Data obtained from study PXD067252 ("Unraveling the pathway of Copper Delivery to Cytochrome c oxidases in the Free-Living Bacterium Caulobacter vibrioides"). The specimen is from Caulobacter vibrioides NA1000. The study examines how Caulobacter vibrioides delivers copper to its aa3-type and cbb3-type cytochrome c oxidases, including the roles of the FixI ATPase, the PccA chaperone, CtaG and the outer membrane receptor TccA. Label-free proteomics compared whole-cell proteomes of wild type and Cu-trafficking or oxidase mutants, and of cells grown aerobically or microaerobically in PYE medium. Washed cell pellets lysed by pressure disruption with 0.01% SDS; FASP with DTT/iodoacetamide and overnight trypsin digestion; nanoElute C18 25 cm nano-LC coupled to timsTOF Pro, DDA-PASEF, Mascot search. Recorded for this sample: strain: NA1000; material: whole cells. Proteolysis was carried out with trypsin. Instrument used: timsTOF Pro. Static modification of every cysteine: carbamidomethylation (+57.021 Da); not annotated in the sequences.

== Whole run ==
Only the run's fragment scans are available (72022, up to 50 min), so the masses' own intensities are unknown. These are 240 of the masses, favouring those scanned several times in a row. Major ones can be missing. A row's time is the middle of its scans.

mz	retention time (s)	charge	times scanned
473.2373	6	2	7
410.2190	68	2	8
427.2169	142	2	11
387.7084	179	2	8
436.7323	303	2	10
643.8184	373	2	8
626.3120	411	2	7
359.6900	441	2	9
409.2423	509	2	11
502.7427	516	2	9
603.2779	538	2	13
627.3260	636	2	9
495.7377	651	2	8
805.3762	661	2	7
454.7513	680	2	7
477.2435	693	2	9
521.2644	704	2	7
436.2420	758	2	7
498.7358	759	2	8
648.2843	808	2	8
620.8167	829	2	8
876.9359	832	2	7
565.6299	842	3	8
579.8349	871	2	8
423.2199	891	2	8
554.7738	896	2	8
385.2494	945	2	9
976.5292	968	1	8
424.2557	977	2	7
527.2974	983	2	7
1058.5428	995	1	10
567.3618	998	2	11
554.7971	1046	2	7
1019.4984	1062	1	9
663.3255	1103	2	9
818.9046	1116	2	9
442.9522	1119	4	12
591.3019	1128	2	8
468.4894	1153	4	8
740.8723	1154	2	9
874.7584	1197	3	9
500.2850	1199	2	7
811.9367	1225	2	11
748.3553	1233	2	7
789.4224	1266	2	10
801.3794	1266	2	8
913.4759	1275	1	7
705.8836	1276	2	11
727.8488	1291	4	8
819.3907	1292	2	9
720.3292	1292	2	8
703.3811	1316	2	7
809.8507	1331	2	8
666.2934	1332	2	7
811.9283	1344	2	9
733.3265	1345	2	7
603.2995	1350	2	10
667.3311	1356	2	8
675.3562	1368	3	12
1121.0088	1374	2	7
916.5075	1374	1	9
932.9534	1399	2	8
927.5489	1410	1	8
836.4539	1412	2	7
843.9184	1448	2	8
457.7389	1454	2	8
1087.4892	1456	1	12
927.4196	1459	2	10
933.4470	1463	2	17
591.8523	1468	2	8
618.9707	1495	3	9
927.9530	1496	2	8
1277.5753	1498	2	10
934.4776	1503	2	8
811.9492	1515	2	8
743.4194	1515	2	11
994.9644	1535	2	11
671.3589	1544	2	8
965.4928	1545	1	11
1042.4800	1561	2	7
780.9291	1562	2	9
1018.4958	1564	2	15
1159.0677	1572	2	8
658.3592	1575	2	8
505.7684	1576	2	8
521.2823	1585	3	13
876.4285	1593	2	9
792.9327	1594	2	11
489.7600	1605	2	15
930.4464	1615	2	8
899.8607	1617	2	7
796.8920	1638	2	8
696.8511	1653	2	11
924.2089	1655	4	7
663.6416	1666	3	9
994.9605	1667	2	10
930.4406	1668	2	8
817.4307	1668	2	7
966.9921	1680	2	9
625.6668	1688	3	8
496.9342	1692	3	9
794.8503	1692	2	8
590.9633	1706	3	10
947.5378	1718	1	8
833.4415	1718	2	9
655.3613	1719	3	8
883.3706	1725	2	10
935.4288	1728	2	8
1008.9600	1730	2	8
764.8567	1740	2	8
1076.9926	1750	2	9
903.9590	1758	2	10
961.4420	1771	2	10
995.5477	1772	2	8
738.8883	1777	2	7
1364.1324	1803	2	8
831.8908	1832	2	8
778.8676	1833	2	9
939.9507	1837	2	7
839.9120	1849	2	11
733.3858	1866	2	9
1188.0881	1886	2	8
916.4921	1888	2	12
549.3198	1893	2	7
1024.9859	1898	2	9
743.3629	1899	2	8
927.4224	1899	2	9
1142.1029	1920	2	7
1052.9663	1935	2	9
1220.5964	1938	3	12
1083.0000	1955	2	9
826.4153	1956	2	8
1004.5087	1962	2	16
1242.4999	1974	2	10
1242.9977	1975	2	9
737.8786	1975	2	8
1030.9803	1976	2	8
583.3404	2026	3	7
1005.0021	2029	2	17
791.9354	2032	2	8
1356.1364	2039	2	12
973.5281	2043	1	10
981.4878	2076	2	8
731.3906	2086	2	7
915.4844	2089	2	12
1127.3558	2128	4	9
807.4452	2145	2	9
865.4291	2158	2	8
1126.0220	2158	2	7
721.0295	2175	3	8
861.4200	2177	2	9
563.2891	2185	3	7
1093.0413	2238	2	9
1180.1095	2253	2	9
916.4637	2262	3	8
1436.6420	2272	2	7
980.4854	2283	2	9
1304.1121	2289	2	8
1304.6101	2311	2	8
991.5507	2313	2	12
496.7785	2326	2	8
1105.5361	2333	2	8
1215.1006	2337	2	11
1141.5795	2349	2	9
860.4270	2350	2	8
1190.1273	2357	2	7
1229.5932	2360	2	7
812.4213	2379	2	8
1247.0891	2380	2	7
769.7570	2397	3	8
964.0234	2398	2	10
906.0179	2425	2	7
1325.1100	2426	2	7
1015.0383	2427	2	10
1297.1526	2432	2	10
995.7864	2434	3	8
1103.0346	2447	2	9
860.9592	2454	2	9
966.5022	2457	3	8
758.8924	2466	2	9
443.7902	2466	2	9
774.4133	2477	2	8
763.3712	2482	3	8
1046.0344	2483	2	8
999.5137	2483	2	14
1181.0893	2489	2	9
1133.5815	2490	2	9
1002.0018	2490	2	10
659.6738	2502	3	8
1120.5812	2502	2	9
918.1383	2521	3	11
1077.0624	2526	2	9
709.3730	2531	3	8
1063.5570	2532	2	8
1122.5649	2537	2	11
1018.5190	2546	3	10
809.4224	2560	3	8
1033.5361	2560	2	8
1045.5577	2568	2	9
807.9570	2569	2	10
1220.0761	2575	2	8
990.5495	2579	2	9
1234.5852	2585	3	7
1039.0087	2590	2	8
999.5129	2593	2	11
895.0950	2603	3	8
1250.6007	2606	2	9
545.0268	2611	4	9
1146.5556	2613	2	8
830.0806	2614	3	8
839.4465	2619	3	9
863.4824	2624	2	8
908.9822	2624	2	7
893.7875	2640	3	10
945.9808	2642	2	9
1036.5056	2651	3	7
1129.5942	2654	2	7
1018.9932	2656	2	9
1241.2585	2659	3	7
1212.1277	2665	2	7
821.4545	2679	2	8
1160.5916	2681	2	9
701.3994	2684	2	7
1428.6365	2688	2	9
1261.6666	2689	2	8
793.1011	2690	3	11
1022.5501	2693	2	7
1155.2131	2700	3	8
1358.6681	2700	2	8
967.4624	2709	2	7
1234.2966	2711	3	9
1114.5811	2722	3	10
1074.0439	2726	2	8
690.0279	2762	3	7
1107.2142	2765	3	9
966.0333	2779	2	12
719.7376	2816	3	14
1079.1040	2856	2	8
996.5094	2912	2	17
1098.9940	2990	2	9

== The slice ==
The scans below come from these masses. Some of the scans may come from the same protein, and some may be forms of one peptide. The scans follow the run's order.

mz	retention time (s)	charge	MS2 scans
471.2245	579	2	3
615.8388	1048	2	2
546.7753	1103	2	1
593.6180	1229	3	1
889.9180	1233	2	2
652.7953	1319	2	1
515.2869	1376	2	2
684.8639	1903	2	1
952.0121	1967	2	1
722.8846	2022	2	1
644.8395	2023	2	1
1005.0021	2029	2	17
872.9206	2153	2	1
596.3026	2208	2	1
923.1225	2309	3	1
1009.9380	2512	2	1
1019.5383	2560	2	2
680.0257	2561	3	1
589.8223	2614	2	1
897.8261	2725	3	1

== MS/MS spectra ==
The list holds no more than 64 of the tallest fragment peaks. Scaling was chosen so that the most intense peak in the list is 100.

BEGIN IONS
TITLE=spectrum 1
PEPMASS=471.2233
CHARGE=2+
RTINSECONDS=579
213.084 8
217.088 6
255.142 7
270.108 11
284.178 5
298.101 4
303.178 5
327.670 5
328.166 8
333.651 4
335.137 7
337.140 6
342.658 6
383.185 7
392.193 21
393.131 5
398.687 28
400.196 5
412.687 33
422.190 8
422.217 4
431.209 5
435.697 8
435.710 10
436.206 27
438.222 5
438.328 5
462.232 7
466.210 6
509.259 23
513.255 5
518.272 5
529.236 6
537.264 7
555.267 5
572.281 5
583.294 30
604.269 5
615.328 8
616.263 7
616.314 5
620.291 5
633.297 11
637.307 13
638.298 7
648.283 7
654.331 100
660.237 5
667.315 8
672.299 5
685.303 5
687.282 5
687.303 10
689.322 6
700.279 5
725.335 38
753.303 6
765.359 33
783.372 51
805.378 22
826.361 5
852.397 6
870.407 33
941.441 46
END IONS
Best match: ASEAGRDHV
Probability correct: 99%
Could also be: -
Source protein: Zinc-finger protein (CCNA_03512, A0A0H3CDH3)
Labelled peaks:
y2+ 255.142
y5+ 583.294
y6+ 654.331
y6++ 327.670
y7+ 783.372
y7++ 392.193
y8+ 870.407
y8++ 435.710
b6+ 572.281
b7+ 687.303
b8++ 412.687
y6-NH3+ 637.307
y7-H2O+ 765.359
y7-H2O++ 383.185
y8-H2O+ 852.397
b3-H2O+ 270.108
precursor+ 941.441
int(AGRD) 400.196

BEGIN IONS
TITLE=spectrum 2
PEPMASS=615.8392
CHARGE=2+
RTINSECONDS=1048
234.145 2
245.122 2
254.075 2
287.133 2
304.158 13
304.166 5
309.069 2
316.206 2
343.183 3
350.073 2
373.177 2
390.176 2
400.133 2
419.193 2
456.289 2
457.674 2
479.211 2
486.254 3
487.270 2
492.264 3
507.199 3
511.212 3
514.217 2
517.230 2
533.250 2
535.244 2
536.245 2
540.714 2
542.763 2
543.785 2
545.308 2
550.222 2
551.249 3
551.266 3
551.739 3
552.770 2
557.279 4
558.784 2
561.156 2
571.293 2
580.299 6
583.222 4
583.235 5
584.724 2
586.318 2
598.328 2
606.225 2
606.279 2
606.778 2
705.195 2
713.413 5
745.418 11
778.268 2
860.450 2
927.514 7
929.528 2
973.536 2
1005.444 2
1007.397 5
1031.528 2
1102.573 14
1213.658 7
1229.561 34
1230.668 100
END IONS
Best match: KELDKVVDER
Probability correct: 99%
Could also be: -
Source protein: PAS-family motility and cell cycle regulatory protein MopJ (mopJ, A0A0H3C6X2)
Labelled peaks:
y2+ 304.158
y3+ 419.193
y6+ 745.418
y7+ 860.450
y8+ 973.536
y8++ 487.270
y9+ 1102.573
b4+ 486.254
b6+ 713.413
b8+ 927.514
y2-NH3+ 287.133
precursor+ 1230.668

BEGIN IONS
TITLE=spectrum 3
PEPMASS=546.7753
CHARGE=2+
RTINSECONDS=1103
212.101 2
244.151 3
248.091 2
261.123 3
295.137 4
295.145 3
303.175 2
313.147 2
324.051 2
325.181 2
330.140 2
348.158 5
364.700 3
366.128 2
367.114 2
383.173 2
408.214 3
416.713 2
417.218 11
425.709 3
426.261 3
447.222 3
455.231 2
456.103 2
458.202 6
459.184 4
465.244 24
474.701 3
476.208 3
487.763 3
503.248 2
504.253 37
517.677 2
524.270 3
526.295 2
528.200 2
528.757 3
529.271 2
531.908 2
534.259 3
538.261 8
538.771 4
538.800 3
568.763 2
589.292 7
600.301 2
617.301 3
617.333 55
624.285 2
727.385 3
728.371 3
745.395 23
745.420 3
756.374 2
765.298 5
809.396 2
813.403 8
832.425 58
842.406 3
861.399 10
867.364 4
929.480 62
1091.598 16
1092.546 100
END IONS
Best match: YPSQLSGGQR
Probability correct: 99%
Could also be: -
Source protein: Sulfate/thiosulfate import ATP-binding protein CysA (cysA, Q9A7X1)
Labelled peaks:
y2+ 303.175
y4+ 417.218
y5+ 504.253
y6+ 617.333
y7+ 745.395
y8+ 832.425
y8++ 416.713
y9+ 929.480
y9++ 465.244
b2+ 261.123
b3+ 348.158
b4+ 476.208
b5+ 589.292
y6-NH3+ 600.301
y7-H2O+ 727.385
y7-NH3+ 728.371
b3-H2O+ 330.140
b4-H2O+ 458.202
b4-NH3+ 459.184
precursor-NH3++ 538.261
precursor+ 1092.546

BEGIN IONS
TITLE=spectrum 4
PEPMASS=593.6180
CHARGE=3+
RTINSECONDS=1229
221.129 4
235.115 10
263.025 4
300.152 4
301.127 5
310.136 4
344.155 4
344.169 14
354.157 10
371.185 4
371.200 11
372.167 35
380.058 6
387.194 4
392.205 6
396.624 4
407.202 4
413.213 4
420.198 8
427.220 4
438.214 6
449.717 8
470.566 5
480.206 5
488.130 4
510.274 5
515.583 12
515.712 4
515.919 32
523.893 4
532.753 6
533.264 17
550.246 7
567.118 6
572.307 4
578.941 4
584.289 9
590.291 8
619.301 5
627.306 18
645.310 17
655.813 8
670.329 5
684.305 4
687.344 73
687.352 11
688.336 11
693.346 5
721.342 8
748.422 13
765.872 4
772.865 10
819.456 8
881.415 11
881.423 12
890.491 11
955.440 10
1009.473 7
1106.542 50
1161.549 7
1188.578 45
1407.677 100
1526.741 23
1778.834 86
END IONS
Best match: AYHPGFPQGHPGEAASR
Probability correct: 99%
Could also be: -
Source protein: Trypsin-like peptidase (CCNA_00135, A0A0H3C3U5)
Labelled peaks:
y5+ 533.264
y6+ 590.291
y7+ 687.344
y7++ 344.169
y9+ 881.423
y10+ 1009.473
y11+ 1106.542
y12++ 627.306
y13++ 655.813
y14+ 1407.677
y15++ 772.865
y15+++ 515.583
b3+ 372.167
b4++ 235.115
b8++ 449.717
b9+ 955.440
y4-NH3+ 387.194
y7-NH3+ 670.329
y15-H2O+ 1526.741
b3-H2O+ 354.157
precursor+ 1778.834
int(YH) 301.127
int(PQGH) 420.198

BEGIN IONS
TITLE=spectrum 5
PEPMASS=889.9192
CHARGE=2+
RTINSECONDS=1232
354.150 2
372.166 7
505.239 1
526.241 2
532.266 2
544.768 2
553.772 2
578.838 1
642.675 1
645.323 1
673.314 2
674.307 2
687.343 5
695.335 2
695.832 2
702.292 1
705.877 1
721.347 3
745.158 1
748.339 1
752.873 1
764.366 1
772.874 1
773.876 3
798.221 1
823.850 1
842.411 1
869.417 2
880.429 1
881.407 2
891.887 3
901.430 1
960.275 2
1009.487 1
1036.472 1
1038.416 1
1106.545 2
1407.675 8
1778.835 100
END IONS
The same neutral mass as scan 4, in a different charge state and at about the same time. Recurring here: that scan's b3+, y7+, y9+, y10+, y11+, y14+ and y15++.
Best match: AYHPGFPQGHPGEAASR
Probability correct: 90%
Could also be: -
Source protein: Trypsin-like peptidase (CCNA_00135, A0A0H3C3U5)
Labelled peaks:
y7+ 687.343
y9+ 881.407
y10+ 1009.487
y10++ 505.239
y11+ 1106.545
y11++ 553.772
y14+ 1407.675
y15++ 772.874
b3+ 372.166
b5+ 526.241
b6+ 673.314
y11-H2O++ 544.768
y14-H2O++ 695.335
y14-NH3++ 695.832
y15-NH3++ 764.366
b3-H2O+ 354.150
precursor+ 1778.835

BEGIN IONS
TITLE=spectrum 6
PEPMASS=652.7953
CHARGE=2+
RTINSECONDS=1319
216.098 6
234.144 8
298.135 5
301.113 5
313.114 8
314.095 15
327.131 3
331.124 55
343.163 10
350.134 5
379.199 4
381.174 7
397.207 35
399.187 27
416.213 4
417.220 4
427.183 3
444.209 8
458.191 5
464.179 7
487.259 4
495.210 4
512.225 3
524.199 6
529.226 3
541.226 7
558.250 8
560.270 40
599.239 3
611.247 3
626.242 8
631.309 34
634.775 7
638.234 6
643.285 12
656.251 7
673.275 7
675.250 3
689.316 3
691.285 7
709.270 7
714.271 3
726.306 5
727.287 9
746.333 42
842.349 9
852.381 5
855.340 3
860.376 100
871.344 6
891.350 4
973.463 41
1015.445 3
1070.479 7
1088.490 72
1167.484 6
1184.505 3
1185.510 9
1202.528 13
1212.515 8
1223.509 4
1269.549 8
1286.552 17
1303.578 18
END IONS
Best match: no confident match

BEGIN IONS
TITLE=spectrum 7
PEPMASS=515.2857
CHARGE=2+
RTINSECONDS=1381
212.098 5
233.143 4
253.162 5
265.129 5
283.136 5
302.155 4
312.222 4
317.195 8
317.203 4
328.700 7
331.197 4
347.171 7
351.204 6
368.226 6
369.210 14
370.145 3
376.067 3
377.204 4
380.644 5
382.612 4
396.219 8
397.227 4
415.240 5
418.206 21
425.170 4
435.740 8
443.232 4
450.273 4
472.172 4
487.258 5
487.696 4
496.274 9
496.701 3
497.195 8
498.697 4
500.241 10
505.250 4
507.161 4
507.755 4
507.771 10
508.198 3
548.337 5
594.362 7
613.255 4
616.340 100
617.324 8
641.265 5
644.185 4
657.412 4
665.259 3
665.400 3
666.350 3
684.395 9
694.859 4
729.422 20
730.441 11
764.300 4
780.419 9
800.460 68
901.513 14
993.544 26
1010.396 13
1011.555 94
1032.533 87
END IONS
Best match: QTAIVVADGR
Probability correct: 99%
Could also be: -
Source protein: Trypsin-like peptidase (CCNA_00135, A0A0H3C3U5)
Labelled peaks:
y3+ 347.171
y4+ 418.206
y6+ 616.340
y7+ 729.422
y8+ 800.460
y9+ 901.513
y5-NH3+ 500.241
b3-H2O+ 283.136
b4-H2O+ 396.219
b5-NH3+ 496.274
b6-H2O+ 594.362
b7-H2O+ 665.400
b8-H2O+ 780.419

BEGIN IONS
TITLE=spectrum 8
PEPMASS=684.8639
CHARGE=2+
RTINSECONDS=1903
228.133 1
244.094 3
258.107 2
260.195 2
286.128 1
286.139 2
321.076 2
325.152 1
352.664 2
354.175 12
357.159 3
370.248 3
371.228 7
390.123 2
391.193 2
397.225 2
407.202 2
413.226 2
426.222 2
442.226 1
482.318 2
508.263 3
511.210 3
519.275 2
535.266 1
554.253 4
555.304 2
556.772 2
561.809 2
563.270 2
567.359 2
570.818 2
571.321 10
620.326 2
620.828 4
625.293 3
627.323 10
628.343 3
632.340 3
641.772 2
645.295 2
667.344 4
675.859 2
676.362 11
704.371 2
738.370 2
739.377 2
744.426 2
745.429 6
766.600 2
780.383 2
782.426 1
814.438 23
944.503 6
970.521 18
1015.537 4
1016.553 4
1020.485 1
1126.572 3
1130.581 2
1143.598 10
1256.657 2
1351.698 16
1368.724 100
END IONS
Best match: no peptide assigned

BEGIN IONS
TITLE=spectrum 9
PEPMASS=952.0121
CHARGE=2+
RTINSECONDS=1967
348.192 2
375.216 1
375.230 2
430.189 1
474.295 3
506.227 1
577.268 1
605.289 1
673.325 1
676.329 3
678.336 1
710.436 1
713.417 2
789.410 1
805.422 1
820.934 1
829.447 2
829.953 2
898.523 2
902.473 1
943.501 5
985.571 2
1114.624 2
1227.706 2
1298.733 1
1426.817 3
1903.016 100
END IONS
Best match: YPSQLSGGQRQRVALSR
Probability correct: 55%
Could also be: -
Source protein: Sulfate/thiosulfate import ATP-binding protein CysA (cysA, Q9A7X1), if the peptide is right
Labelled peaks:
y3+ 375.230
y11+ 1227.706
b6+ 676.329
precursor-NH3++ 943.501
precursor+ 1903.016

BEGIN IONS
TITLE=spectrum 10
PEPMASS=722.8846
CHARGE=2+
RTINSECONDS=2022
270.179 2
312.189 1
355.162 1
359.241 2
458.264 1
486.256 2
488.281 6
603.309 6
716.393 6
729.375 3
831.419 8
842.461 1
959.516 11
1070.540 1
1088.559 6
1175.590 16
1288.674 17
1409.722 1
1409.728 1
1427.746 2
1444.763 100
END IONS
Best match: GVLSEKDIDEALR
Probability correct: 99%
Could also be: -
Source protein: Signal recognition particle protein (srp, A0A0H3CCF4)
Labelled peaks:
y3+ 359.241
y4+ 488.281
y5+ 603.309
y6+ 716.393
y7+ 831.419
y8+ 959.516
y9+ 1088.559
y10+ 1175.590
y11+ 1288.674
b3+ 270.179
b5+ 486.256
b7+ 729.375
b8+ 842.461
y9-H2O+ 1070.540
a5+ 458.264
precursor+ 1444.763

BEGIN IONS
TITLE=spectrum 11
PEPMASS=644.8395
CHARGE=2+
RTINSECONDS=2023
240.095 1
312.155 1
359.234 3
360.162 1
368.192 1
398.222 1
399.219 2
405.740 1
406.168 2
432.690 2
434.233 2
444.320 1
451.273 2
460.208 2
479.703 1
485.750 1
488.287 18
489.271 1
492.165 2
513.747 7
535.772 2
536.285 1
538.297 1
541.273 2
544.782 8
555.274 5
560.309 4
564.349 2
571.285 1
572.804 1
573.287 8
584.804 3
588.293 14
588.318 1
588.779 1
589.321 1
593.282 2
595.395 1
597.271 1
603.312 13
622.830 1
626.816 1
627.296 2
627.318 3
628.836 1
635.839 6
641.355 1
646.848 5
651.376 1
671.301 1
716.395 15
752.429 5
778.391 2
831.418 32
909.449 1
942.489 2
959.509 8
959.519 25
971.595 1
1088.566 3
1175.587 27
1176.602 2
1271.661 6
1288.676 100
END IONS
Against scan 10, this peptide measures about 156.09 Da lighter. Shared peaks include scan 10's y3+, y4+, y5+, y6+, y7+, y8+, y9+ and y10+. Shifted by that mass: that scan's b7+ to 573.287 (b5+ here).
Best match: LSEKDIDEALR
Probability correct: 99%
Could also be: -
Source protein: Signal recognition particle protein (srp, A0A0H3CCF4)
Labelled peaks:
y3+ 359.234
y4+ 488.287
y5+ 603.312
y6+ 716.395
y7+ 831.418
y8+ 959.519
y9+ 1088.566
y9++ 544.782
y10+ 1175.587
y10++ 588.293
b5+ 573.287
y8-NH3+ 942.489
y9-H2O++ 535.772
b3-H2O+ 312.155
b5-H2O+ 555.274
precursor-H2O++ 635.839
precursor+ 1288.676

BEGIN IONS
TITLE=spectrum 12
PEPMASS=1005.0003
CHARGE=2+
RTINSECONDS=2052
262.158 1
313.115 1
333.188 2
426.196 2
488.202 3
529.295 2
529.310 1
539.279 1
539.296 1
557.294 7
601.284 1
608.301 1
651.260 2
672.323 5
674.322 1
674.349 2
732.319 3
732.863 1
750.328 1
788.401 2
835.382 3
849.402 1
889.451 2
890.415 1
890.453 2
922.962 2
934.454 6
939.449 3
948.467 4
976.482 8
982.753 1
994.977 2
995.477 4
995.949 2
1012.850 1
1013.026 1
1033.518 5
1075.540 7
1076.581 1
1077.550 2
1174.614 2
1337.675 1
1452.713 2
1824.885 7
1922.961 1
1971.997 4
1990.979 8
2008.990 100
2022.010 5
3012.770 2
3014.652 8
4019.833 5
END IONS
Best match: no peptide assigned
Several fragments fit a peptide of similar m/z: LANGSIDYVVSTNQNVASR (2+, m/z 1004.50): y3+ 333.188, y7+ 788.401, y8+ 889.451, y9+ 976.482, y11+ 1174.614, y12+ 1337.675, y13+ 1452.713

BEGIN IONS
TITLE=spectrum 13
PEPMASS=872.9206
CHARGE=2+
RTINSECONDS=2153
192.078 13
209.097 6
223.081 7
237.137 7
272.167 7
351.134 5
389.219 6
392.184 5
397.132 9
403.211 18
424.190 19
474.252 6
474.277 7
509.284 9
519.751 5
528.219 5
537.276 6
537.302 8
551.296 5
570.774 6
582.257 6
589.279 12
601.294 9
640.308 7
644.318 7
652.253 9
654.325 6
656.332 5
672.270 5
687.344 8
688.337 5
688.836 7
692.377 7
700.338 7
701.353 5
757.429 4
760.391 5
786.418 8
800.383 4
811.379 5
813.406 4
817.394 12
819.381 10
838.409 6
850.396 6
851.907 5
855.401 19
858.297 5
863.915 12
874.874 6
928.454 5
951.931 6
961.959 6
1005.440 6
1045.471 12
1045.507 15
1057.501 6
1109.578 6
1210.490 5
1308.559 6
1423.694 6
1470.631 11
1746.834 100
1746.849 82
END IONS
Best match: AHGGTLYLDEVADMPR
Probability correct: 99%
Could also be: -
Source protein: Nitrogen assimilation regulatory protein ntrX (ntrX, A0A0H3C963)
Labelled peaks:
y2+ 272.167
y3+ 403.211
y5+ 589.279
y6+ 688.337
y7+ 817.394
y9+ 1045.507
b5+ 424.190
b6+ 537.276
b7+ 700.338
b9+ 928.454
b10+ 1057.501
a6+ 509.284
precursor-H2O++ 863.915

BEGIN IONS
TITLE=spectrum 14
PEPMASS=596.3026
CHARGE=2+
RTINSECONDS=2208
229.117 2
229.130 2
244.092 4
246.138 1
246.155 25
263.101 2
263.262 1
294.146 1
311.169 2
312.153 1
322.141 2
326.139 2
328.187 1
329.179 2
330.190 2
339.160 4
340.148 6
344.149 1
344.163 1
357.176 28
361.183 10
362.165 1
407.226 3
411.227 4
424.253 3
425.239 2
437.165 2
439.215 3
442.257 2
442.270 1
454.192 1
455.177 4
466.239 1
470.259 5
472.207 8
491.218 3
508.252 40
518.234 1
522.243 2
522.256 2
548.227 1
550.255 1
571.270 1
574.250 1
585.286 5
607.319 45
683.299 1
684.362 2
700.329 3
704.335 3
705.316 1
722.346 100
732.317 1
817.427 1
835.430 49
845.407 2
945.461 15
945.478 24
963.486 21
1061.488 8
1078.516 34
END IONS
Best match: IDQLDVFDAR
Probability correct: 99%
Could also be: -
Source protein: Signal recognition particle protein (srp, A0A0H3CCF4)
Labelled peaks:
y2+ 246.155
y3+ 361.183
y4+ 508.252
y5+ 607.319
y6+ 722.346
y7+ 835.430
y8+ 963.486
y9+ 1078.516
b2+ 229.117
b3+ 357.176
b4+ 470.259
b5+ 585.286
b6+ 684.362
y2-NH3+ 229.130
y4-NH3+ 491.218
y6-H2O+ 704.335
y6-NH3+ 705.316
y7-H2O+ 817.427
y8-H2O+ 945.478
y9-NH3+ 1061.488
b3-NH3+ 340.148
a3+ 329.179
int(DQ) 244.092
int(FD) 263.101
int(LDV) 328.187

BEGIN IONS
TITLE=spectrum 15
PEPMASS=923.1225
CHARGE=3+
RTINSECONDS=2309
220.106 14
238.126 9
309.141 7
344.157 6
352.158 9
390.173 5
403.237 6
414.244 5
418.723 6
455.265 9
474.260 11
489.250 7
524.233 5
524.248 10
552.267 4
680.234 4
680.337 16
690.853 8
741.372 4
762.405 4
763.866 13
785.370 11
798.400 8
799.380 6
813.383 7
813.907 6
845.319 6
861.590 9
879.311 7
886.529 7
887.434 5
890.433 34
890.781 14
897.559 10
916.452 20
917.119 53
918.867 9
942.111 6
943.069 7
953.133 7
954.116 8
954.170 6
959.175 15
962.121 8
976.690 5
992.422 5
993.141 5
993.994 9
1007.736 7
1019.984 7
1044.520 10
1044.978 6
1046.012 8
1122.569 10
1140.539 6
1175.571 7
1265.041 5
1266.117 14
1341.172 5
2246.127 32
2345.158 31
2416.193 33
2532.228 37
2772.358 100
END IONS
Best match: VHDATGVTTIFVTHDQEEALELADR
Probability correct: 90%
Could also be: -
Source protein: Sulfate/thiosulfate import ATP-binding protein CysA (cysA, Q9A7X1)
Labelled peaks:
y4+ 474.260
y13++ 763.866
y14++ 813.383
y17++ 993.994
y18++ 1044.520
y20++ 1122.569
y21+ 2345.158
y22+ 2416.193
y23++ 1266.117
b3+ 352.158
b5+ 524.248
b7+ 680.337
y3-NH3+ 344.157
b10-H2O++ 489.250
precursor-H2O+++ 917.119

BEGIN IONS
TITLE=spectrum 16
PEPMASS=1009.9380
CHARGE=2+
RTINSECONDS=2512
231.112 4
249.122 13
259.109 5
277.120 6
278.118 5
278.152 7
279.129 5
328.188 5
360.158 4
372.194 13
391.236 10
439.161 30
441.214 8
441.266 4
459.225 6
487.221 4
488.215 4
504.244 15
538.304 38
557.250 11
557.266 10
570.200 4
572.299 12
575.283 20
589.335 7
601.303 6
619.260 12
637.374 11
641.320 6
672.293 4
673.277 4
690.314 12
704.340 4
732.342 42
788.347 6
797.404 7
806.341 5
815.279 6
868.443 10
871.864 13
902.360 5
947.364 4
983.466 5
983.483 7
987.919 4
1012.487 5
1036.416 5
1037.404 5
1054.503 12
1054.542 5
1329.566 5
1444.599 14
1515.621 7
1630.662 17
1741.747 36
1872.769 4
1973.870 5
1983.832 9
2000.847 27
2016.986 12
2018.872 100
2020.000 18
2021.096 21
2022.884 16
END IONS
Best match: EFLNADDCADACVFLMK
Probability correct: 99%
Could also be: -
Source protein: GDP-L-fucose synthase (fcl, A0A0H3C5H3)
Labelled peaks:
y2+ 278.152
y3+ 391.236
y4+ 538.304
y5+ 637.374
y6+ 797.404
y7+ 868.443
y8+ 983.466
y9+ 1054.503
y11+ 1329.566
y12+ 1444.599
y13+ 1515.621
y15++ 871.864
b2+ 277.120
b4+ 504.244
b5+ 575.283
b6+ 690.314
b9+ 1036.416
b15+ 1741.747
b16+ 1872.769
y14-H2O++ 806.341
b2-H2O+ 259.109
b3-H2O+ 372.194
b4-NH3+ 487.221
b5-H2O+ 557.266
b6-H2O+ 672.293
b6-NH3+ 673.277
b8-H2O+ 947.364
a2+ 249.122
precursor+ 2018.872

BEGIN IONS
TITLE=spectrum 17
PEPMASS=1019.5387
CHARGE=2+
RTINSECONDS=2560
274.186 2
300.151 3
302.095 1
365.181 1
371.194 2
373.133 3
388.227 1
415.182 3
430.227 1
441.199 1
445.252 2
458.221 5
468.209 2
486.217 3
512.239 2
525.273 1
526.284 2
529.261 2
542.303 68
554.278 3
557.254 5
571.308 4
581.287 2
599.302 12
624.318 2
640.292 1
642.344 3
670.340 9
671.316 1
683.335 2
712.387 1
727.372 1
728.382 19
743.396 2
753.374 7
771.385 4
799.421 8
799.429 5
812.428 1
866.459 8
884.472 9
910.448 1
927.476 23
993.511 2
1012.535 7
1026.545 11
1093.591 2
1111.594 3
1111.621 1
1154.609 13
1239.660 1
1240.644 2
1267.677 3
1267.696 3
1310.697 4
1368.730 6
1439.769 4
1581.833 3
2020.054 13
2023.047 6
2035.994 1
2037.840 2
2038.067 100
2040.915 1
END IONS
Best match: LGEDALATLQVQAWPGNVR
Probability correct: 99%
Could also be: -
Source protein: Nitrogen assimilation regulatory protein ntrX (ntrX, A0A0H3C963)
Labelled peaks:
y2+ 274.186
y3+ 388.227
y4+ 445.252
y5+ 542.303
y6+ 728.382
y7+ 799.421
y8+ 927.476
y9+ 1026.545
y10+ 1154.609
y11+ 1267.696
y12+ 1368.730
y13+ 1439.769
b3+ 300.151
b4+ 415.182
b5+ 486.217
b6+ 599.302
b7+ 670.340
b8+ 771.385
b9+ 884.472
b10+ 1012.535
b11+ 1111.594
b12+ 1239.660
b13+ 1310.697
y5-NH3+ 525.273
y8-NH3+ 910.448
b5-H2O+ 468.209
b6-H2O+ 581.287
b8-H2O+ 753.374
b9-H2O+ 866.459
b11-H2O+ 1093.591
a5+ 458.221
a6+ 571.308
a7+ 642.344
a8+ 743.396
precursor+ 2038.067
int(GED) 302.095
int(DALA) 371.194
int(GEDA) 373.133

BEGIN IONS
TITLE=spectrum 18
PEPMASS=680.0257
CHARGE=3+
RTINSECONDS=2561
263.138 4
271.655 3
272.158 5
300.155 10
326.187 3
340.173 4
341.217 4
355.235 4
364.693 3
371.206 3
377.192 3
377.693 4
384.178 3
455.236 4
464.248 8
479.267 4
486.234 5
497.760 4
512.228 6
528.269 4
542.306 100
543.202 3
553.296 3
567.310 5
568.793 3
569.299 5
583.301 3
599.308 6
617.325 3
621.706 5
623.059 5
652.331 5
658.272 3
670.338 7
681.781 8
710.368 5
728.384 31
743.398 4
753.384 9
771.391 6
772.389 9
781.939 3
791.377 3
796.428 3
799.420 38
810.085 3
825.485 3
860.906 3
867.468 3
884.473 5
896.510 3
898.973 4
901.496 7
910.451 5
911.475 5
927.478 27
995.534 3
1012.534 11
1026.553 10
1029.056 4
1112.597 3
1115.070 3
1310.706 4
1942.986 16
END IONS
Same neutral mass as scan 17, in a different charge state and at about the same time. Shared peaks include that scan's b9+, b10+, b13+, y5+, y6+, y7+, y8+ and y9+.
Best match: LGEDALATLQVQAWPGNVR
Probability correct: 98%
Could also be: -
Source protein: Nitrogen assimilation regulatory protein ntrX (ntrX, A0A0H3C963)
Labelled peaks:
y5+ 542.306
y5++ 271.655
y6+ 728.384
y6++ 364.693
y7+ 799.420
y8+ 927.478
y8++ 464.248
y9+ 1026.553
b3+ 300.155
b6+ 599.308
b7+ 670.338
b8+ 771.391
b9+ 884.473
b10+ 1012.534
b13+ 1310.706
y3-NH3+ 371.206
y5-NH3++ 263.138
y8-NH3+ 910.451
y10-NH3++ 569.299
b7-H2O+ 652.331
b8-H2O+ 753.384
a3+ 272.158
a8+ 743.398
int(LQV) 341.217

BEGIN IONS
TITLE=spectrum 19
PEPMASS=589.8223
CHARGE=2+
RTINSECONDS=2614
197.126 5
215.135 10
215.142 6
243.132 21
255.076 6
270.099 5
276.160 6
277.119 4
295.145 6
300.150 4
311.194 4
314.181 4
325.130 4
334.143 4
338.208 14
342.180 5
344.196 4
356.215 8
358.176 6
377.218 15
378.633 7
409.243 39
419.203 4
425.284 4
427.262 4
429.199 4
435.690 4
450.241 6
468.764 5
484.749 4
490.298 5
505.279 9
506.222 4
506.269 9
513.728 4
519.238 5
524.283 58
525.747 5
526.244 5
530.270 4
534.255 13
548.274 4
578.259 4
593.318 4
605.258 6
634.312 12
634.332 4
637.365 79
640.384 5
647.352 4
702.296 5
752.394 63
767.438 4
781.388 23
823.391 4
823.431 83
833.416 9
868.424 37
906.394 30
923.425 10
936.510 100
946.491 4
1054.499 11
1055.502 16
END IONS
Best match: ELLADLFTTR
Probability correct: 99%
Could also be: -
Source protein: Polysaccharide biosynthesis protein (CCNA_02361, A0A0H3C9M2)
Labelled peaks:
y3+ 377.218
y4+ 524.283
y5+ 637.365
y6+ 752.394
y7+ 823.431
y8+ 936.510
y8++ 468.764
b2+ 243.132
b3+ 356.215
b4+ 427.262
y4-H2O+ 506.269
b3-H2O+ 338.208
b4-H2O+ 409.243
a2+ 215.142

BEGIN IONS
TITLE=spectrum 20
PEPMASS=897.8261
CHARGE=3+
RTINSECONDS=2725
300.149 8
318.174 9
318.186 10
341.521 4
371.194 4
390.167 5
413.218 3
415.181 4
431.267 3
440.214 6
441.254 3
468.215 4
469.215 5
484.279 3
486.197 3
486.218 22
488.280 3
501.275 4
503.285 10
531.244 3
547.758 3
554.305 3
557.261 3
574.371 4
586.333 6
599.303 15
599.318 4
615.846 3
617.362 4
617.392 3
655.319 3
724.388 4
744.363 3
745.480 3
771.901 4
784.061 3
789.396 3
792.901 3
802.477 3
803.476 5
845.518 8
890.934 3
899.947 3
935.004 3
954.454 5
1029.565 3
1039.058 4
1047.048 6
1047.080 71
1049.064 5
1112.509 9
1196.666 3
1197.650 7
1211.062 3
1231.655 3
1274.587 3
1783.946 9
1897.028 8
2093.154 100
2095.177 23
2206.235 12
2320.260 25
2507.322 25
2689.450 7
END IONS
Best match: ALDADLPVIMISGHGNIETAVSAIKR
Probability correct: 90%
Could also be: -
Source protein: Nitrogen assimilation regulatory protein ntrX (ntrX, A0A0H3C963)
Labelled peaks:
y5+ 574.371
y8+ 845.518
y17+ 1783.946
y18+ 1897.028
y20+ 2093.154
y20++ 1047.080
y21+ 2206.235
y23++ 1196.666
y24+ 2507.322
b4+ 371.194
b5+ 486.218
b6+ 599.303
int(LDAD) 415.181
int(PVIM) 441.254

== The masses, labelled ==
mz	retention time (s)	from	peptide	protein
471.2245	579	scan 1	ASEAGRDHV	Zinc-finger protein (A0A0H3CDH3)
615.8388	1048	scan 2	KELDKVVDER	mopJ
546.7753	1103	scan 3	YPSQLSGGQR	cysA
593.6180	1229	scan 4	AYHPGFPQGHPGEAASR	Trypsin-like peptidase (A0A0H3C3U5)
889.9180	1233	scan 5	AYHPGFPQGHPGEAASR	Trypsin-like peptidase (A0A0H3C3U5)
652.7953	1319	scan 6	unlabelled	-
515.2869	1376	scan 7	QTAIVVADGR	Trypsin-like peptidase (A0A0H3C3U5)
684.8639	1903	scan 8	unlabelled	-
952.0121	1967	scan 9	YPSQLSGGQRQRVALSR (uncertain)	cysA, if the peptide is right
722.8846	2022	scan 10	GVLSEKDIDEALR	srp
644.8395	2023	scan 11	LSEKDIDEALR	srp
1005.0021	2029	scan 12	unlabelled	-
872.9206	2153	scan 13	AHGGTLYLDEVADMPR	ntrX
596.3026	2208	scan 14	IDQLDVFDAR	srp
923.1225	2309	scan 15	VHDATGVTTIFVTHDQEEALELADR	cysA
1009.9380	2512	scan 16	EFLNADDCADACVFLMK	fcl
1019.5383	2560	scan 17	LGEDALATLQVQAWPGNVR	ntrX
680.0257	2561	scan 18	LGEDALATLQVQAWPGNVR	ntrX
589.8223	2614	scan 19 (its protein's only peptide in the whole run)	ELLADLFTTR	Polysaccharide biosynthesis protein (A0A0H3C9M2) (rests on one peptide)
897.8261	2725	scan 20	ALDADLPVIMISGHGNIETAVSAIKR	ntrX

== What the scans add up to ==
- Scans 3 and 15: 2 peptides of Sulfate/thiosulfate import ATP-binding protein CysA (cysA, Q9A7X1). These scans cover residues 133-142 and 182-206 of its 339 residues. Scan 9 may belong here too.
- Scans 4, 5 and 7: 2 peptides of Trypsin-like peptidase (CCNA_00135, A0A0H3C3U5). These scans cover residues 93-102 and 142-158 of its 277 residues.
- Scans 10, 11 and 14: 3 peptides of Signal recognition particle protein (srp, A0A0H3CCF4). These scans cover residues 20-32 and 280-289 of its 508 residues.
- Scans 13, 17, 18 and 20: 3 peptides of Nitrogen assimilation regulatory protein ntrX (ntrX, A0A0H3C963). These scans cover residues 72-97, 230-245 and 339-357 of its 462 residues.